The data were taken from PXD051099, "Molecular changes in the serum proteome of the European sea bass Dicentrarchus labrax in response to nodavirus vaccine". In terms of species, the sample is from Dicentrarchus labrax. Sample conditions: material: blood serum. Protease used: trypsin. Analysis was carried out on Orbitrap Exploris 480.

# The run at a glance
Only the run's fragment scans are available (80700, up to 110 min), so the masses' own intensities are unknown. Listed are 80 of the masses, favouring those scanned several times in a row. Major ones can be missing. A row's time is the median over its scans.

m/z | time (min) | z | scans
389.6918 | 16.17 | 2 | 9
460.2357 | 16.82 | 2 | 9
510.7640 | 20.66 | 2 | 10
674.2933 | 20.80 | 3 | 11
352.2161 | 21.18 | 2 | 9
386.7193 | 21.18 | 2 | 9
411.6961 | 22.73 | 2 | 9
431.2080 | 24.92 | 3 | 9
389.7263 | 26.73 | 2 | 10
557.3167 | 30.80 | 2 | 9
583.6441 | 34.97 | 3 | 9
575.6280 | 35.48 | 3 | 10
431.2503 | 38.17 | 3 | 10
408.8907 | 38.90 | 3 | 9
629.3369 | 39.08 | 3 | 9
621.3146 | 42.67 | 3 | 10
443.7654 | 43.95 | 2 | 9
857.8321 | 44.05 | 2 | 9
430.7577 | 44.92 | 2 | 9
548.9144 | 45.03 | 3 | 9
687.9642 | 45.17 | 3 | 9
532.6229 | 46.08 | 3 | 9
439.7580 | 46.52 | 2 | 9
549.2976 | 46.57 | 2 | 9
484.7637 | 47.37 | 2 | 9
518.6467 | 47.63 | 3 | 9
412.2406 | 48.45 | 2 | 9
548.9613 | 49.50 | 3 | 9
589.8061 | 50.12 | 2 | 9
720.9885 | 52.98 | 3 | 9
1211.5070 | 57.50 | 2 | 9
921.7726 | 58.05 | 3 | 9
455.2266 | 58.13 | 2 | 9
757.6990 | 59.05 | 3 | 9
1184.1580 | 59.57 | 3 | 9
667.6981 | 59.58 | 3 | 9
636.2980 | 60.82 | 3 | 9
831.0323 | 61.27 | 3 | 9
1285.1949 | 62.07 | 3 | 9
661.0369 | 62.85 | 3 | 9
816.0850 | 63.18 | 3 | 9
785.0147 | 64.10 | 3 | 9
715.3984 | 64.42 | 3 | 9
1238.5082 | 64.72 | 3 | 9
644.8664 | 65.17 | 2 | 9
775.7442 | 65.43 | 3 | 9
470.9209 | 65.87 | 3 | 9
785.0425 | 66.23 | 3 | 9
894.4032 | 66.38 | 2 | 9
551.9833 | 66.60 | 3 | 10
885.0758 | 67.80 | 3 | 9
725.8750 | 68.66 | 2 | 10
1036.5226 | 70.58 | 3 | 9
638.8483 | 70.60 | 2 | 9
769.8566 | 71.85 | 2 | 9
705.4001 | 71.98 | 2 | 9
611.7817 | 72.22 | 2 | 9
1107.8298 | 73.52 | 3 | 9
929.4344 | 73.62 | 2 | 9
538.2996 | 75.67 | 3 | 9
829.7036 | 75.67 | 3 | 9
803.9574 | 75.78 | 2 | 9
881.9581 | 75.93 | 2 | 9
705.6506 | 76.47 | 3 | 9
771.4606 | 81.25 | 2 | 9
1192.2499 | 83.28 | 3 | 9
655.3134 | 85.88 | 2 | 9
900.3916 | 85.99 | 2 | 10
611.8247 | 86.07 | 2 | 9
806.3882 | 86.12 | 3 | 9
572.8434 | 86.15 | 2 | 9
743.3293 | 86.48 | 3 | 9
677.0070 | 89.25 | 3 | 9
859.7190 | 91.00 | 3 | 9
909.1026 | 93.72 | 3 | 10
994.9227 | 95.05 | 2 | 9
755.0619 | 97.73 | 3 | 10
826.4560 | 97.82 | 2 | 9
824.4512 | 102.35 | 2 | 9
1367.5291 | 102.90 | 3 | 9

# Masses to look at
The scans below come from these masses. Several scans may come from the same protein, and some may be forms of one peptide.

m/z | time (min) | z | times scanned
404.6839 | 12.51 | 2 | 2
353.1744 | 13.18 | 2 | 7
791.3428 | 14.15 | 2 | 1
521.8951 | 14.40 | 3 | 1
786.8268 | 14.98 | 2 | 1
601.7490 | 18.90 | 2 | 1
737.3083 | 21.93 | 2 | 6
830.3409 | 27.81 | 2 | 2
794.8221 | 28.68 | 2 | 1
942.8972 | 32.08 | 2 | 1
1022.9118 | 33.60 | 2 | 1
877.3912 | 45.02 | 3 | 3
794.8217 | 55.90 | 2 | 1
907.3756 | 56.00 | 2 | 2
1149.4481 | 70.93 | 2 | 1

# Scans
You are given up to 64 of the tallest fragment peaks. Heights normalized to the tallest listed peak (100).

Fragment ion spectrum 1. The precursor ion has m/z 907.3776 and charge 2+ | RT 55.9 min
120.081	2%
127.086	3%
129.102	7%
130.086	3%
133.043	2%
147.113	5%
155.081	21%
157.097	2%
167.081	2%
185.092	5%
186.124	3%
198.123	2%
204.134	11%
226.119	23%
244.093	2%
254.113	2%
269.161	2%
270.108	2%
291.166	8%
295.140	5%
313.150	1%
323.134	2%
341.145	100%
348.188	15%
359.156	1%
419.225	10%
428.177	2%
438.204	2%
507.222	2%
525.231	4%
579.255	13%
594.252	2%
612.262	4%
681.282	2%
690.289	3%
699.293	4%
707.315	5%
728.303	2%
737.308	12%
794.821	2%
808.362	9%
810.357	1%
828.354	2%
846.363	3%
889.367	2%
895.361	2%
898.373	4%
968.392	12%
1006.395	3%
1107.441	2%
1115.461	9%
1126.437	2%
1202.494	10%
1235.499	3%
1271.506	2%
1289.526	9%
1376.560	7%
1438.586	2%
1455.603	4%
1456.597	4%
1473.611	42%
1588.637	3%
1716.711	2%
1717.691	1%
Ions assigned: 341.145 b4 | 1473.611 y14 | 226.119 b3 | 155.081 b2 | 348.188 y4 | 579.255 y6 | 737.308 y14^2 | 968.392 y9 | 204.134 y2 | 1202.494 y11 | 419.225 y5 | 1289.526 y12 | 1115.461 y10 | 808.362 y8 | 291.166 y3 | 129.102 y1-H2O | 1376.560 y13 | 707.315 y7 | 147.113 y1 | 185.092 int(PS) | 898.373 precursor-H2O^2 | 525.231 b6 | 1456.597 y14-H2O M+1 | 612.262 b7 | 1455.603 y14-H2O | 699.293 b8 | 127.086 a2 | 690.289 y7-NH3 | 1588.637 y15 | 846.363 b9 | 1235.499 b12 | 1006.395 b10 | 186.124 y2-H2O | 130.086 y1-NH3 | 167.081 int(PS-H2O) | 120.081 immonium F | 133.043 immonium C(cam) | 157.097 int(PS-CO) | 244.093 int(GAD) | 728.303 y14-H2O^2 | 323.134 b4-H2O | 198.123 a3 | 1107.441 b11 | 794.821 y15^2 | 1271.506 y12-H2O | 681.282 b8-H2O | 828.354 b9-H2O | 507.222 b6-H2O | 594.252 b7-H2O | 359.156 int(PSSS) | 313.150 a4
Top hit: PGADPSSSFC(+57.02)TQC(+57.02)AGSGK - confident

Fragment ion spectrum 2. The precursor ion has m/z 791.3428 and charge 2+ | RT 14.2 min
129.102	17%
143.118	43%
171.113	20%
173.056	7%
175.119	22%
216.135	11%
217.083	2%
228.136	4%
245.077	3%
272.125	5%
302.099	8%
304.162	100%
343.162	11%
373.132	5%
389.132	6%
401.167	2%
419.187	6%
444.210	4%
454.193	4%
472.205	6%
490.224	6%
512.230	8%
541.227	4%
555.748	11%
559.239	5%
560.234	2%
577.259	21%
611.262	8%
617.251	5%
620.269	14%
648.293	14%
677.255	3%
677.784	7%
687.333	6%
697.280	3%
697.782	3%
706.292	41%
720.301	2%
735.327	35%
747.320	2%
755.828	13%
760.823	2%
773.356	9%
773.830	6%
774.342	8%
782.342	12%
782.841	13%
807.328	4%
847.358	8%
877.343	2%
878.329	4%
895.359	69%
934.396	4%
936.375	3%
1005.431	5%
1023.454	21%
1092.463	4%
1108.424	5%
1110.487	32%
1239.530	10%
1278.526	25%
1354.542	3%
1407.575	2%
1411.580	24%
Ions assigned: 304.162 y2 | 895.359 y8 | 143.118 a2 | 706.292 y13^2 | 735.327 y7 | 1110.487 y10 | 1278.526 b13 | 1411.580 y13 | 175.119 y1 | 577.259 y5 | 1023.454 y9 | 171.113 b2 | 620.269 y11^2 | 648.293 y6 | 755.828 y14^2 | 782.841 precursor-H2O^2 M+1 | 782.342 precursor-H2O^2 | 555.748 y10^2 | 216.135 int(SK) | 343.162 b4 | 1239.530 y11 | 611.262 y11-H2O^2 | 302.099 int(GDE) | 512.230 y9^2 | 847.358 b8 | 677.784 y12^2 | 173.056 int(GD) | 419.187 y3 | 490.224 y4 | 389.132 int(GDES) | 472.205 b5 | 687.333 b7 | 559.239 b6 | 1005.431 b10 | 272.125 int(VGD) | 228.136 b3 | 934.396 b9 | 454.193 b5-H2O | 444.210 a5 | 878.329 y8-NH3 | 1092.463 b11 | 541.227 b6-H2O | 697.782 y13-NH3^2 | 697.280 y13-H2O^2 | 245.077 int(DE) | 217.083 int(ES) | 1407.575 b14 | 747.320 y14-NH3^2 | 877.343 y8-H2O | 560.234 y5-NH3 | 401.167 int(VGDE)
Top hit: AVGDESKC(+57.02)SASADER - confident

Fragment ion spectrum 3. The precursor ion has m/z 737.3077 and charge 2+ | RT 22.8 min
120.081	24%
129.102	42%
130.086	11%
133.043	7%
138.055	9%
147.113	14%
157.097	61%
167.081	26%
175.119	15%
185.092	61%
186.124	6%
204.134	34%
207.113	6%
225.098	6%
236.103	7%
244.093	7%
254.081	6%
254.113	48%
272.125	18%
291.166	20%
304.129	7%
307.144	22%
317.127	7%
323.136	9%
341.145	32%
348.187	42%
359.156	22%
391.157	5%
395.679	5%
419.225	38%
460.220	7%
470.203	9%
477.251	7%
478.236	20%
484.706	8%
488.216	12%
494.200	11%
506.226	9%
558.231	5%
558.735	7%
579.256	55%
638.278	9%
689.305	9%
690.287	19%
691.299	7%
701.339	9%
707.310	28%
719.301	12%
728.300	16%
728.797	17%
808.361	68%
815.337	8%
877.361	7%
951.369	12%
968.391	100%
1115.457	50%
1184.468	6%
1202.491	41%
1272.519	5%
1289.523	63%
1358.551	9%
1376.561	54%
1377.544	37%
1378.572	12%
Relative to scan 1, the neutral mass is about 340.14 Da lighter. Recurring here: that scan's y6, y7, y8, y9, y10, y11, y12 and y13. Moved by the same mass: scan 1's b6 to 185.092 (b2 here), b7 to 272.125 (b3 here), b8 to 359.156 (b4 here), b9 to 506.226 (b5 here).
Ions assigned: 968.391 y9 | 808.361 y8 | 1289.523 y12 | 157.097 a2 | 185.092 b2 | 579.256 y6 | 1376.561 y13 | 1115.457 y10 | 254.113 b3-H2O | 348.187 y4 | 129.102 y1-H2O | 1202.491 y11 | 419.225 y5 | 204.134 y2 | 341.145 b4-H2O | 707.310 y7 | 167.081 b2-H2O | 120.081 immonium F | 359.156 b4 | 291.166 y3 | 690.287 y7-NH3 | 272.125 b3 | 728.797 precursor-NH3^2 | 728.300 precursor-H2O^2 | 147.113 y1 | 951.369 y9-NH3 | 488.216 b5-H2O | 130.086 y1-NH3 | 689.305 y7-H2O | 506.226 b5 | 1358.551 y13-H2O | 558.735 y10^2 M+1 | 133.043 immonium C(cam) | 186.124 y2-H2O | 395.679 y8-H2O^2 | 558.231 y10^2
Top hit: PSSSFC(+57.02)TQC(+57.02)AGSGK - confident

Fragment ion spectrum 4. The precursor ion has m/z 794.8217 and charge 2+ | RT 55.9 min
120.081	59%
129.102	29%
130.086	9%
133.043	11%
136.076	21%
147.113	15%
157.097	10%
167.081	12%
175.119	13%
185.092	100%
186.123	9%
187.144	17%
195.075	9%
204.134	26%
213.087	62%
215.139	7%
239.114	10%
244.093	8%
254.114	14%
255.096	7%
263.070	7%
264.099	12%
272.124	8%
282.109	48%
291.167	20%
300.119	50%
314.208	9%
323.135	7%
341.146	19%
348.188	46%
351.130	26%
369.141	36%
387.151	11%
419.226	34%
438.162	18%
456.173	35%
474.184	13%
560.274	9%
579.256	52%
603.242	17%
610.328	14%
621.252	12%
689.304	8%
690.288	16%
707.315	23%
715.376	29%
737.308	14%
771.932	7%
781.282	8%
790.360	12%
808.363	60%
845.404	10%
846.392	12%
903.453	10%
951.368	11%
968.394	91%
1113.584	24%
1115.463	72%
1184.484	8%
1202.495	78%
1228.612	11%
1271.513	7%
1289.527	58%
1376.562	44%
Against scan 3, the neutral mass is about 115.03 Da heavier. The peaks in common include scan 3's y6, y7, y8, y9, y10, y11, y12 and y13. Moved by the same mass: scan 3's b2 to 300.119 (b3 here), b3 to 387.151 (b4 here), b4 to 474.184 (b5 here), b5 to 621.252 (b6 here).
Ions assigned: 185.092 a2 | 968.394 y9 | 1202.495 y11 | 1115.463 y10 | 213.087 b2 | 808.363 y8 | 120.081 immonium F | 1289.527 y12 | 579.256 y6 | 300.119 b3 | 282.109 b3-H2O | 348.188 y4 | 1376.562 y13 | 369.141 b4-H2O | 456.173 b5-H2O | 419.226 y5 | 129.102 y1-H2O | 204.134 y2 | 707.315 y7 | 291.167 y3 | 603.242 b6-H2O | 690.288 y7-NH3 | 147.113 y1 | 737.308 y14^2 | 474.184 b5 | 621.252 b6 | 133.043 immonium C(cam) | 951.368 y9-NH3 | 387.151 b4 | 186.123 y2-H2O | 195.075 b2-H2O | 130.086 y1-NH3 | 689.304 y7-H2O | 781.282 b7 | 272.124 a3 | 1184.484 y11-H2O | 1271.513 y12-H2O
Top hit: DPSSSFC(+57.02)TQC(+57.02)AGSGK - confident

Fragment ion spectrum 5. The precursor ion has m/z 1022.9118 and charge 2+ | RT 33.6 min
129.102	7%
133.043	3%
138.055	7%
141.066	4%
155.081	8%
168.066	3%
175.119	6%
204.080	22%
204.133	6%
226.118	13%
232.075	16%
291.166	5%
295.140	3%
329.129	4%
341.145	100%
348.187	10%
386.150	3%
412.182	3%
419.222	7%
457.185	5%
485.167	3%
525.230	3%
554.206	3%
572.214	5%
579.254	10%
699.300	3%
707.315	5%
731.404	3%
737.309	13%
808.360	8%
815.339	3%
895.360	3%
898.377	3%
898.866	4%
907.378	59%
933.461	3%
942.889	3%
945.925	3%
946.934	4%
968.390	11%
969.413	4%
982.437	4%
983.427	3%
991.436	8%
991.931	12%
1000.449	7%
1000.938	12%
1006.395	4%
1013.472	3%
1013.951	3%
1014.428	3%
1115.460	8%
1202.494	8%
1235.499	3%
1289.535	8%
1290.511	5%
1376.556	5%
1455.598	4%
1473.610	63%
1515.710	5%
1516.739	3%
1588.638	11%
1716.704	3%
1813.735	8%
Against scan 1, this peptide measures about 231.07 Da heavier. Shared peaks include scan 1's y9, y10, y11, y12, y13, y14, y14^2 and y15. Moved by the same mass: that scan's b2 to 386.150 (b4 here), b3 to 457.185 (b5 here), b4 to 572.214 (b6 here).
Ions assigned: 341.145 int(PGAD) | 1473.610 y14 | 907.378 y18^2 | 204.080 a2 | 232.075 b2 | 737.309 y14^2 | 226.118 int(APG) | 968.390 y9 | 1588.638 y15 | 579.254 y6 | 348.187 y4 | 808.360 y8 | 1115.460 y10 | 155.081 int(PG) | 1202.494 y11 | 1289.535 y12 | 1813.735 y18 | 419.222 y5 | 129.102 y1-H2O | 204.133 y2 | 572.214 b6 | 457.185 b5 | 291.166 y3 | 1376.556 y13 | 707.315 y7 | 898.866 y18-NH3^2 | 329.129 b3 | 1455.598 y14-H2O | 898.377 y18-H2O^2 | 1716.704 y17 | 942.889 y19^2 | 386.150 b4 | 133.043 a1 | 525.230 int(PGADPS) | 554.206 b6-H2O
Top hit: C(+57.02)APGADPSSSFC(+57.02)TQC(+57.02)AGSGK - confident

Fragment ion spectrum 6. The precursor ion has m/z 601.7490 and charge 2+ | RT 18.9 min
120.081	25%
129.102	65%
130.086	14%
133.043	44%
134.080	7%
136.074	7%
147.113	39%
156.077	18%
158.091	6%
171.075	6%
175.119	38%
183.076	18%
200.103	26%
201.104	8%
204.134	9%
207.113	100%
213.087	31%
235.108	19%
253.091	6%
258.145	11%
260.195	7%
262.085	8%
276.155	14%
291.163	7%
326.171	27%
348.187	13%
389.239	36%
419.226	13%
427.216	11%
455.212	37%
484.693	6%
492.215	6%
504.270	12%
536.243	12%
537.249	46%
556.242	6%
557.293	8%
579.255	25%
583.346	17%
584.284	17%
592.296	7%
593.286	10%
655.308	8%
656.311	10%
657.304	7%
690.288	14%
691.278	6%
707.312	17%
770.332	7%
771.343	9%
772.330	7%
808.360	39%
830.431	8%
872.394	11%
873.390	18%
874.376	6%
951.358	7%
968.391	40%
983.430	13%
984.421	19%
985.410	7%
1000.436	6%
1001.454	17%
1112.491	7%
Against scan 3, the neutral mass is about 271.12 Da lighter. The peaks in common include that scan's y2, y3, y4, y5, y6, y7, y8 and y9. Shifted by that mass: that scan's b5 to 235.108 (b2 here).
Ions assigned: 207.113 a2 | 129.102 y1-H2O | 133.043 immonium C(cam) | 968.391 y9 | 808.360 y8 | 147.113 y1 | 120.081 immonium F | 579.255 y6 | 235.108 b2 | 707.312 y7 | 130.086 y1-NH3 | 690.288 y7-NH3 | 348.187 y4 | 419.226 y5 | 204.134 y2 | 291.163 y3 | 951.358 y9-NH3
Top hit: SFC(+57.02)TQC(+57.02)AGSGK - confident

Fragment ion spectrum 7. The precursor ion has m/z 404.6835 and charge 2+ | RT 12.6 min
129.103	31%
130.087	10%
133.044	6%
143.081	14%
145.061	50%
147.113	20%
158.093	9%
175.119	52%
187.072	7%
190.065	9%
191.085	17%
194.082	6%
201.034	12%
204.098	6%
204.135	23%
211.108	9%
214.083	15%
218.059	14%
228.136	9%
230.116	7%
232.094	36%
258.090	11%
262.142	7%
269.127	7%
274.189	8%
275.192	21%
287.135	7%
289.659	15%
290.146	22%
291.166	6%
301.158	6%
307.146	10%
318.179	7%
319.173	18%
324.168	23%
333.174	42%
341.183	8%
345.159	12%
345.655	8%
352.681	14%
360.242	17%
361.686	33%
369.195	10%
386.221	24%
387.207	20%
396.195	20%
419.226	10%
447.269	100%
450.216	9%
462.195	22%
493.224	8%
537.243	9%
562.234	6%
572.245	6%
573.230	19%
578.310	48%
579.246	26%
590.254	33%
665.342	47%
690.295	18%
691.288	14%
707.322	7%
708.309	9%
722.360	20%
Relative to scan 6, this peptide measures about 394.13 Da lighter. The peaks in common include that scan's y1, y2, y3, y5 and y7.
Ions assigned: 129.103 y1-H2O | 204.135 y2 | 147.113 y1 | 690.295 y7-NH3 | 345.159 y7-H2O^2 | 419.226 y5 | 130.087 y1-NH3 | 230.116 b2 | 707.322 y7 | 291.166 y3 | 562.234 y6-NH3 | 133.044 immonium C(cam)
Top hit: TQC(+57.02)AGSGK - fairly confident

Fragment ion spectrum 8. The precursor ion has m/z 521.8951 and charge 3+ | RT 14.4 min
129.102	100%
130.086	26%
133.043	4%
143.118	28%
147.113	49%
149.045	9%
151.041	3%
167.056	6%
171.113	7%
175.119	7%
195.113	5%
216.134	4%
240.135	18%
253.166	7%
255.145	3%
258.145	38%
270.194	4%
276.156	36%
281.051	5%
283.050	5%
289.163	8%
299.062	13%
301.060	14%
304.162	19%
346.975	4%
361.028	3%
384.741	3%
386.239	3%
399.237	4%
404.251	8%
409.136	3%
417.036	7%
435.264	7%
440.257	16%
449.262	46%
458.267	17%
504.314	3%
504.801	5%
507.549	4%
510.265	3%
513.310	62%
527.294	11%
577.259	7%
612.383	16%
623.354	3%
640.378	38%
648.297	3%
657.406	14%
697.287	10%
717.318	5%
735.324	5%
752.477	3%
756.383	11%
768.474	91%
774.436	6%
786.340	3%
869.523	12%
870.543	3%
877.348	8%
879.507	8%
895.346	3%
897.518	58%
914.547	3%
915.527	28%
Ions assigned: none
Top hit: no reliable match

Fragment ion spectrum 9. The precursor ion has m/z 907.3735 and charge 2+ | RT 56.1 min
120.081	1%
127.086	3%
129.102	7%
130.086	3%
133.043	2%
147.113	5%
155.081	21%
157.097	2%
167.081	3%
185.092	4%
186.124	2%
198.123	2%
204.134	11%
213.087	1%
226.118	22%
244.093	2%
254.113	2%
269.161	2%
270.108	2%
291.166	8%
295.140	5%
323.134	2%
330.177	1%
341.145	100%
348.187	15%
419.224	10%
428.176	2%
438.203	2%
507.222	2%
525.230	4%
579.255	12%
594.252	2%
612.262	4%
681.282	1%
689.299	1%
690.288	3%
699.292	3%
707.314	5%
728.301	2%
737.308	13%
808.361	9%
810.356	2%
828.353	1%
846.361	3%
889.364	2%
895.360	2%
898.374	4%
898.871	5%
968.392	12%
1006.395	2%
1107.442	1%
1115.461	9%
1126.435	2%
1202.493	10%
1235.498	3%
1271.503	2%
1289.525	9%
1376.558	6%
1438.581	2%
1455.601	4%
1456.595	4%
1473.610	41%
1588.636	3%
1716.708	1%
Same precursor as scan 1 and at about the same time. The peaks in common include that scan's y9, y10, y11, y12, y13, y14, y14^2 and y15.
Ions assigned: 341.145 b4 | 1473.610 y14 | 226.118 b3 | 155.081 b2 | 348.187 y4 | 737.308 y14^2 | 579.255 y6 | 968.392 y9 | 204.134 y2 | 1202.493 y11 | 419.224 y5 | 1115.461 y10 | 808.361 y8 | 1289.525 y12 | 291.166 y3 | 129.102 y1-H2O | 1376.558 y13 | 898.871 precursor-NH3^2 | 707.314 y7 | 147.113 y1 | 185.092 int(PS) | 898.374 precursor-H2O^2 | 1456.595 y14-NH3 | 525.230 b6 | 1455.601 y14-H2O | 612.262 b7 | 127.086 a2 | 699.292 b8 | 690.288 y7-NH3 | 1588.636 y15 | 846.361 b9 | 167.081 int(PS-H2O) | 130.086 y1-NH3 | 1235.498 b12 | 186.124 y2-H2O | 1006.395 b10 | 438.203 b5 | 133.043 immonium C(cam) | 157.097 int(PS-CO) | 323.134 b4-H2O | 198.123 a3 | 728.301 y14-H2O^2 | 244.093 int(GAD) | 1271.503 y12-H2O | 507.222 b6-H2O | 594.252 b7-H2O | 1107.442 b11 | 828.353 b9-H2O | 120.081 immonium F | 213.087 int(DP) | 330.177 y4-H2O | 681.282 b8-H2O | 1716.708 y17 | 689.299 y7-H2O
Top hit: PGADPSSSFC(+57.02)TQC(+57.02)AGSGK - confident

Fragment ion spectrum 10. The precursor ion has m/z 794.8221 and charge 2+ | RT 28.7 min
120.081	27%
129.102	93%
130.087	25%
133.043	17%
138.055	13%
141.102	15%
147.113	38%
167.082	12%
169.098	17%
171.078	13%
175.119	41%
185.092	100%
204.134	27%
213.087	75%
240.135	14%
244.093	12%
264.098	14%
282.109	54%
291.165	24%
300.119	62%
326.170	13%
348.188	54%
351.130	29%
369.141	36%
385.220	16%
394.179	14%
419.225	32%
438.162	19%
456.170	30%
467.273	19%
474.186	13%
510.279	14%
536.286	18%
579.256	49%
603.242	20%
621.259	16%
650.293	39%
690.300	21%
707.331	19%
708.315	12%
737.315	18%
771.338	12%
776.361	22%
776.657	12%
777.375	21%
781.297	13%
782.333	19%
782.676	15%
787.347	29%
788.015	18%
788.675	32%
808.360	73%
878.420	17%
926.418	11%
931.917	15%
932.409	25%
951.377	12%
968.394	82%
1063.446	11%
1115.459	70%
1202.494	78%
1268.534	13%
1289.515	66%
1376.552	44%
Same precursor as scan 4, but 27 min earlier. The peaks in common include scan 4's y6, y8, y9, y10, y11, y12, y13 and y14^2.
Ions assigned: 185.092 a2 | 129.102 y1-H2O | 968.394 y9 | 1202.494 y11 | 213.087 b2 | 808.360 y8 | 1115.459 y10 | 1289.515 y12 | 300.119 b3 | 348.188 y4 | 282.109 b3-H2O | 579.256 y6 | 1376.552 y13 | 147.113 y1 | 369.141 b4-H2O | 419.225 y5 | 456.170 b5-H2O | 204.134 y2 | 120.081 immonium F | 130.087 y1-NH3 | 291.165 y3 | 603.242 b6-H2O | 737.315 y14^2 | 133.043 immonium C(cam) | 621.259 b6 | 474.186 b5 | 951.377 y9-NH3
Top hit: DPSSSFC(+57.02)TQC(+57.02)AGSGK - confident

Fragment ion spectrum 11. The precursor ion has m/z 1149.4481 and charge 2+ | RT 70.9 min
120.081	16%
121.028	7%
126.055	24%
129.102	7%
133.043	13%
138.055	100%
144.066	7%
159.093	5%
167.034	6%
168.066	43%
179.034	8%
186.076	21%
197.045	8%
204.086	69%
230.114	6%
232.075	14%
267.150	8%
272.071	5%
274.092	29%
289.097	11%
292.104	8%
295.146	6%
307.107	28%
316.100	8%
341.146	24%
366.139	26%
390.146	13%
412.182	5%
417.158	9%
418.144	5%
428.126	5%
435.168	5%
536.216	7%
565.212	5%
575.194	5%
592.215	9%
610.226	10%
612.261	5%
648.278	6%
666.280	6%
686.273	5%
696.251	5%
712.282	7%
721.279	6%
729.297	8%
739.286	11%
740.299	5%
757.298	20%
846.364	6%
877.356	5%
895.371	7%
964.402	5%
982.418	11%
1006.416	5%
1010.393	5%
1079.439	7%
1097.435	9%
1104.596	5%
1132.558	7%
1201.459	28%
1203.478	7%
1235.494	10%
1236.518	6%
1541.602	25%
Ions assigned: 1201.459 y11 | 307.107 y3 | 1541.602 y15 | 341.146 int(PGAD) | 757.298 b7 | 120.081 immonium F | 390.146 int(C(+57.02)TQ) | 133.043 immonium C(cam) | 739.286 b7-H2O | 982.418 b10 | 289.097 y3-H2O | 1097.435 b11 | 417.158 y4-H2O | 267.150 a2 | 536.216 y5 | 1079.439 b11-H2O | 295.146 b2 | 686.273 b6 | 435.168 y4 | 418.144 y4-NH3 | 964.402 b10-H2O | 696.251 y6
Top hit: FFSSGC(+57.02)APGADPSSSFC(+57.02)TQC(+57.02)AG - fairly confident

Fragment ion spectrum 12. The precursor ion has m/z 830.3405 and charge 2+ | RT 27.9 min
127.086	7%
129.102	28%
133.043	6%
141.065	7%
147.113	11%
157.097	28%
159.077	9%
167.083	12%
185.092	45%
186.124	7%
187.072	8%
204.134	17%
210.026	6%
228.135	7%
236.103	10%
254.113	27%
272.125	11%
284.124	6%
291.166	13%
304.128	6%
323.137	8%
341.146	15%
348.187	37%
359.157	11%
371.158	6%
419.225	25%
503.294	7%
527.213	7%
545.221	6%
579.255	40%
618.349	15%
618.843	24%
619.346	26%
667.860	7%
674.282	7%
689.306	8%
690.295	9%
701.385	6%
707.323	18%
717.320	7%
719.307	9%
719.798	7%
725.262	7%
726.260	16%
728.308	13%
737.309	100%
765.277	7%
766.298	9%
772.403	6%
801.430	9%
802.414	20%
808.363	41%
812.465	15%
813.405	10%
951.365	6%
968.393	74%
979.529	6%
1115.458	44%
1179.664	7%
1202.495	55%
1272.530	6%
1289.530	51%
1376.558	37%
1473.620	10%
Compared with scan 10, this peptide measures about 71.04 Da heavier. Shared peaks include scan 10's y6, y8, y9, y10, y11, y12, y13 and y14^2. Shifted by that mass: that scan's b2 to 284.124 (b3 here), b3 to 371.158 (b4 here), b5 to 545.221 (b6 here).
Ions assigned: 737.309 y14^2 | 968.393 y9 | 1202.495 y11 | 1289.530 y12 | 185.092 int(PS) | 1115.458 y10 | 808.363 y8 | 579.255 y6 | 348.187 y4 | 1376.558 y13 | 129.102 y1-H2O | 157.097 int(PS-CO) | 254.113 int(PSS-H2O) | 419.225 y5 | 204.134 y2 | 728.308 y14-H2O^2 | 291.166 y3 | 167.083 int(PS-H2O) | 272.125 int(PSS) | 147.113 y1 | 359.157 int(PSSS) | 1473.620 y14 | 159.077 a2 | 690.295 y7-NH3 | 689.306 y7-H2O | 187.072 b2 | 674.282 b7-H2O | 186.124 y2-H2O | 527.213 b6-H2O | 951.365 y9-NH3 | 133.043 immonium C(cam) | 545.221 b6 | 371.158 b4 | 284.124 b3
Top hit: ADPSSSFC(+57.02)TQC(+57.02)AGSGK - confident

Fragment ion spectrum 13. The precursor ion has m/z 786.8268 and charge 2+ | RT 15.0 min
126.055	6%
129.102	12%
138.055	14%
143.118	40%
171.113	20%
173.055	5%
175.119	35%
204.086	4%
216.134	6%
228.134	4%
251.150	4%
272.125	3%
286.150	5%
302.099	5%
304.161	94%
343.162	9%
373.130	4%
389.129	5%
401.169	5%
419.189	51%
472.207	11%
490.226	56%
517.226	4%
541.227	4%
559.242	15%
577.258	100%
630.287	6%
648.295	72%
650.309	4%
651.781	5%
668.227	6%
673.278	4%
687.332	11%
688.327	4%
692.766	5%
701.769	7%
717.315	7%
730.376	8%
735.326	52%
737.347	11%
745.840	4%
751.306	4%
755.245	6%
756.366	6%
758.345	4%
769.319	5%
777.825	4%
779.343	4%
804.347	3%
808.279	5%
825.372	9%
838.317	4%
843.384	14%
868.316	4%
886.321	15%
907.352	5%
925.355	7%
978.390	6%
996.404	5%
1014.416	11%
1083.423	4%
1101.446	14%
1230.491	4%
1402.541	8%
Compared with scan 2, the neutral mass is about 9.03 Da lighter. Recurring here: scan 2's b7, y1, y2, y3, y4, y5, y6 and y7. Moved by the same mass: that scan's b8 to 838.317, b9 to 925.355, b10 to 996.404, b11 to 1083.423, y8 to 886.321.
Ions assigned: 577.258 y5 | 304.161 y2 | 648.295 y6 | 490.226 y4 | 735.326 y7 | 419.189 y3 | 143.118 a2 | 175.119 y1 | 171.113 b2 | 886.321 y8 | 559.242 b6 | 1101.446 y10 | 1014.416 y9 | 687.332 b7 | 472.207 b5 | 343.162 b4 | 1402.541 y13 | 701.769 y13^2 | 925.355 b9 | 717.315 y7-H2O | 216.134 int(SK) | 978.390 b10-H2O | 630.287 y6-H2O | 907.352 b9-H2O | 302.099 int(GDE) | 286.150 y2-H2O | 692.766 y13-H2O^2 | 173.055 int(GD) | 389.129 int(GDES) | 401.169 int(VGDE) | 996.404 b10 | 838.317 b8 | 777.825 precursor-H2O^2 | 541.227 b6-H2O | 1083.423 b11 | 228.134 b3 | 751.306 y14^2 | 1230.491 y11 | 868.316 y8-H2O | 272.125 int(VGD)
Top hit: AVGDESKC(+47.98)SASADER - fairly confident

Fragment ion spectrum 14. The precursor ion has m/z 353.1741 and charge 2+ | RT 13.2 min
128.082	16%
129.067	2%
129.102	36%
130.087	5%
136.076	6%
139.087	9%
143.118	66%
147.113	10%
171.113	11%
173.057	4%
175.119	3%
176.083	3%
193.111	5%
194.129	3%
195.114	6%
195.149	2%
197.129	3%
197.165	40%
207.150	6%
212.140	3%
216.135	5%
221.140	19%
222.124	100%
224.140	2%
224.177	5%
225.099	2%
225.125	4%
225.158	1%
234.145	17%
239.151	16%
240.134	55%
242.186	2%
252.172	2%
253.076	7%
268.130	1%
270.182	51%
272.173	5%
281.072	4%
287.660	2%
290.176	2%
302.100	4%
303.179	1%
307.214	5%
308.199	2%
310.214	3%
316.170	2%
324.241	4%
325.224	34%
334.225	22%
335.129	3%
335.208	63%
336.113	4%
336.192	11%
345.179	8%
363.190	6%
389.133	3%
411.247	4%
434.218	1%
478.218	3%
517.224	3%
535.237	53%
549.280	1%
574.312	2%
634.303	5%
Against scan 2, the neutral mass is about 876.34 Da lighter. Recurring here: scan 2's b2. Shifted by that mass: scan 2's y9 to 147.113 (y1 here), y10 to 234.145 (y2 here), y11 to 363.190 (y3 here), y13 to 535.237 (y5 here).
Ions assigned: 143.118 a2 | 535.237 y5 | 129.102 y1-H2O | 234.145 y2 | 171.113 b2 | 147.113 y1 | 345.179 y3-H2O | 363.190 y3 | 130.087 y1-NH3 | 634.303 y6 | 216.135 y2-H2O | 302.100 int(GDE) | 517.224 y5-H2O | 478.218 y4 | 389.133 int(GDES)
Top hit: AVGDESK - confident

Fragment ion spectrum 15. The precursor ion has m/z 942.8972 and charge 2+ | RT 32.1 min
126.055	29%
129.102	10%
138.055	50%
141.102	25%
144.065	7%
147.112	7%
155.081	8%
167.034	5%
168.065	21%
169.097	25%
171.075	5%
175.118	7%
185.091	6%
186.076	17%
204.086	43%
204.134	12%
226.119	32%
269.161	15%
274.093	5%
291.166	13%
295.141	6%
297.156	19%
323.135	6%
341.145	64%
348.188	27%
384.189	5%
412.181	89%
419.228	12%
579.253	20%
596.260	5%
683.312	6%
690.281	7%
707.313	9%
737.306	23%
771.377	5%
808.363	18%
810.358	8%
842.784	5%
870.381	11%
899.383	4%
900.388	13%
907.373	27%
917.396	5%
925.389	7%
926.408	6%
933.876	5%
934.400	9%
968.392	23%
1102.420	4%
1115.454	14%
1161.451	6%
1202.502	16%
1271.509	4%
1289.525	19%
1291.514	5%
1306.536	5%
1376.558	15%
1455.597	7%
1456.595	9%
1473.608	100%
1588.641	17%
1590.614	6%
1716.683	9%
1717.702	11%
Relative to scan 1, the neutral mass is about 71.04 Da heavier. The peaks in common include that scan's y9, y10, y11, y12, y13, y14, y14^2 and y15. Shifted by that mass: that scan's b2 to 226.119 (b3 here), b3 to 297.156 (b4 here), b4 to 412.181 (b5 here), b6 to 596.260 (b7 here), b9 to 917.396 (b10 here).
Ions assigned: 1473.608 y14 | 412.181 b5 | 341.145 int(PGAD) | 226.119 b3 | 348.188 y4 | 907.373 y18^2 | 141.102 a2 | 169.097 b2 | 737.306 y14^2 | 968.392 y9 | 579.253 y6 | 297.156 b4 | 1289.525 y12 | 808.363 y8 | 1588.641 y15 | 1202.502 y11 | 1376.558 y13 | 269.161 a4 | 1115.454 y10 | 291.166 y3 | 204.134 y2 | 419.228 y5 | 129.102 y1-H2O | 1716.683 y17 | 1456.595 y14-NH3 | 707.313 y7 | 155.081 int(PG) | 147.112 y1 | 1455.597 y14-H2O | 690.281 y7-NH3 | 185.091 int(PS) | 384.189 a5 | 596.260 b7 | 917.396 b10 | 1306.536 b13 | 1271.509 y12-H2O | 899.383 b10-H2O
Top hit: APGADPSSSFC(+57.02)TQC(+57.02)AGSGK - confident

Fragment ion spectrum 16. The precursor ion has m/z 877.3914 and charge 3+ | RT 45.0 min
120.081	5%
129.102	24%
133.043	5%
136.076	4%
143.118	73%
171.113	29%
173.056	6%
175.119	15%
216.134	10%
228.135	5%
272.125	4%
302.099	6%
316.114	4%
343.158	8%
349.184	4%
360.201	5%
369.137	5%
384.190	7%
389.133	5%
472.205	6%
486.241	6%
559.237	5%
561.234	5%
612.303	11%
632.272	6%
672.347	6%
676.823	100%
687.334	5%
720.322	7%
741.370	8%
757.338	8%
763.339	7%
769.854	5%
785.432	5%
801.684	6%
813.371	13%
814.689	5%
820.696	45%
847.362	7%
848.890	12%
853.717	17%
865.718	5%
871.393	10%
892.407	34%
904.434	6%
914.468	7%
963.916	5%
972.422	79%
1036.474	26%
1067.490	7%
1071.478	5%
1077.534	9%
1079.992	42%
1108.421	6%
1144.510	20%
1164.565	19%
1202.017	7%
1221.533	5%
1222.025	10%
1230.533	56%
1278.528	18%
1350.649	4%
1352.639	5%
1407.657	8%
Against scan 2, the neutral mass is about 1048.48 Da heavier. Shared peaks include that scan's b3, b4, b5, b6, b7, b8, b13 and y1. Moved by the same mass, divided by the ion's charge: that scan's y2 to 1352.639 (y11 here), y9^2 to 1036.474 (y18^2 here), y10^2 to 1079.992 (y19^2 here), y11^2 to 1144.510 (y20^2 here), y12^2 to 1202.017 (y21^2 here).
Ions assigned: 676.823 y11^2 | 972.422 y17^2 | 143.118 a2 | 1230.533 y22^2 | 820.696 y22^3 | 1079.992 y19^2 | 892.407 y16^2 | 171.113 b2 | 1036.474 y18^2 | 1144.510 y20^2 | 1278.528 b13 | 853.717 y23^3 | 175.119 y1 | 813.371 y14^2 | 848.890 y15^2 | 612.303 y10^2 | 871.393 precursor-H2O^3 | 216.134 int(SK) | 1222.025 y22-NH3^2 | 343.158 b4 | 741.370 y7 | 1067.490 y9 | 847.362 b8 | 1202.017 y21^2 | 173.056 int(GD) | 472.205 b5 | 801.684 y21^3 | 302.099 int(GDE) | 904.434 y8 | 1352.639 y11 | 133.043 immonium C(cam) | 228.135 b3 | 963.916 y17-NH3^2 | 1071.478 y19-NH3^2 | 120.081 immonium F | 1221.533 y22-H2O^2 | 687.334 b7 | 389.133 int(GDES) | 559.237 b6 | 769.854 y13^2 | 136.076 immonium Y | 316.114 int(ADE) | 272.125 int(VGD)
Top hit: AVGDESKC(+57.02)SASADERYYGYAGAFR - confident

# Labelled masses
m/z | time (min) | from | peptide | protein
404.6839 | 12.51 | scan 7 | TQC(+57.02)AGSGK | Serotransferrin (A0A8C4EEN9)
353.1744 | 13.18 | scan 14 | AVGDESK | Serotransferrin (A0A8C4EEN9)
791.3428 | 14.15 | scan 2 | AVGDESKC(+57.02)SASADER | Serotransferrin (A0A8C4EEN9)
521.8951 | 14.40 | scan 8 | no label | -
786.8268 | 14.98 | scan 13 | AVGDESKC(+47.98)SASADER | Serotransferrin (A0A8C4EEN9)
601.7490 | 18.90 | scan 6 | SFC(+57.02)TQC(+57.02)AGSGK | Serotransferrin (A0A8C4EEN9)
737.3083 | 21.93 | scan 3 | PSSSFC(+57.02)TQC(+57.02)AGSGK | Serotransferrin (A0A8C4EEN9)
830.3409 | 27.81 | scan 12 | ADPSSSFC(+57.02)TQC(+57.02)AGSGK | Serotransferrin (A0A8C4EEN9)
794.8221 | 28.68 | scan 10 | DPSSSFC(+57.02)TQC(+57.02)AGSGK | Serotransferrin (A0A8C4EEN9)
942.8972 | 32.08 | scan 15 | APGADPSSSFC(+57.02)TQC(+57.02)AGSGK | Serotransferrin (A0A8C4EEN9)
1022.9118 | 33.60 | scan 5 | C(+57.02)APGADPSSSFC(+57.02)TQC(+57.02)AGSGK | Serotransferrin (A0A8C4EEN9)
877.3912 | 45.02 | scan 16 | AVGDESKC(+57.02)SASADERYYGYAGAFR | Serotransferrin (A0A8C4EEN9)
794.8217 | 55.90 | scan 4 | DPSSSFC(+57.02)TQC(+57.02)AGSGK | Serotransferrin (A0A8C4EEN9)
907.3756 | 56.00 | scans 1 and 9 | PGADPSSSFC(+57.02)TQC(+57.02)AGSGK | Serotransferrin (A0A8C4EEN9)
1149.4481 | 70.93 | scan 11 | FFSSGC(+57.02)APGADPSSSFC(+57.02)TQC(+57.02)AG | Serotransferrin (A0A8C4EEN9)

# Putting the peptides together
- Scans 1, 2, 3, 4, 5, 6, 7, 9, 10, 11, 12, 13, 14, 15 and 16: 12 peptides of Serotransferrin (A0A8C4EEN9). These scans cover residues 475-523 of its 685 residues.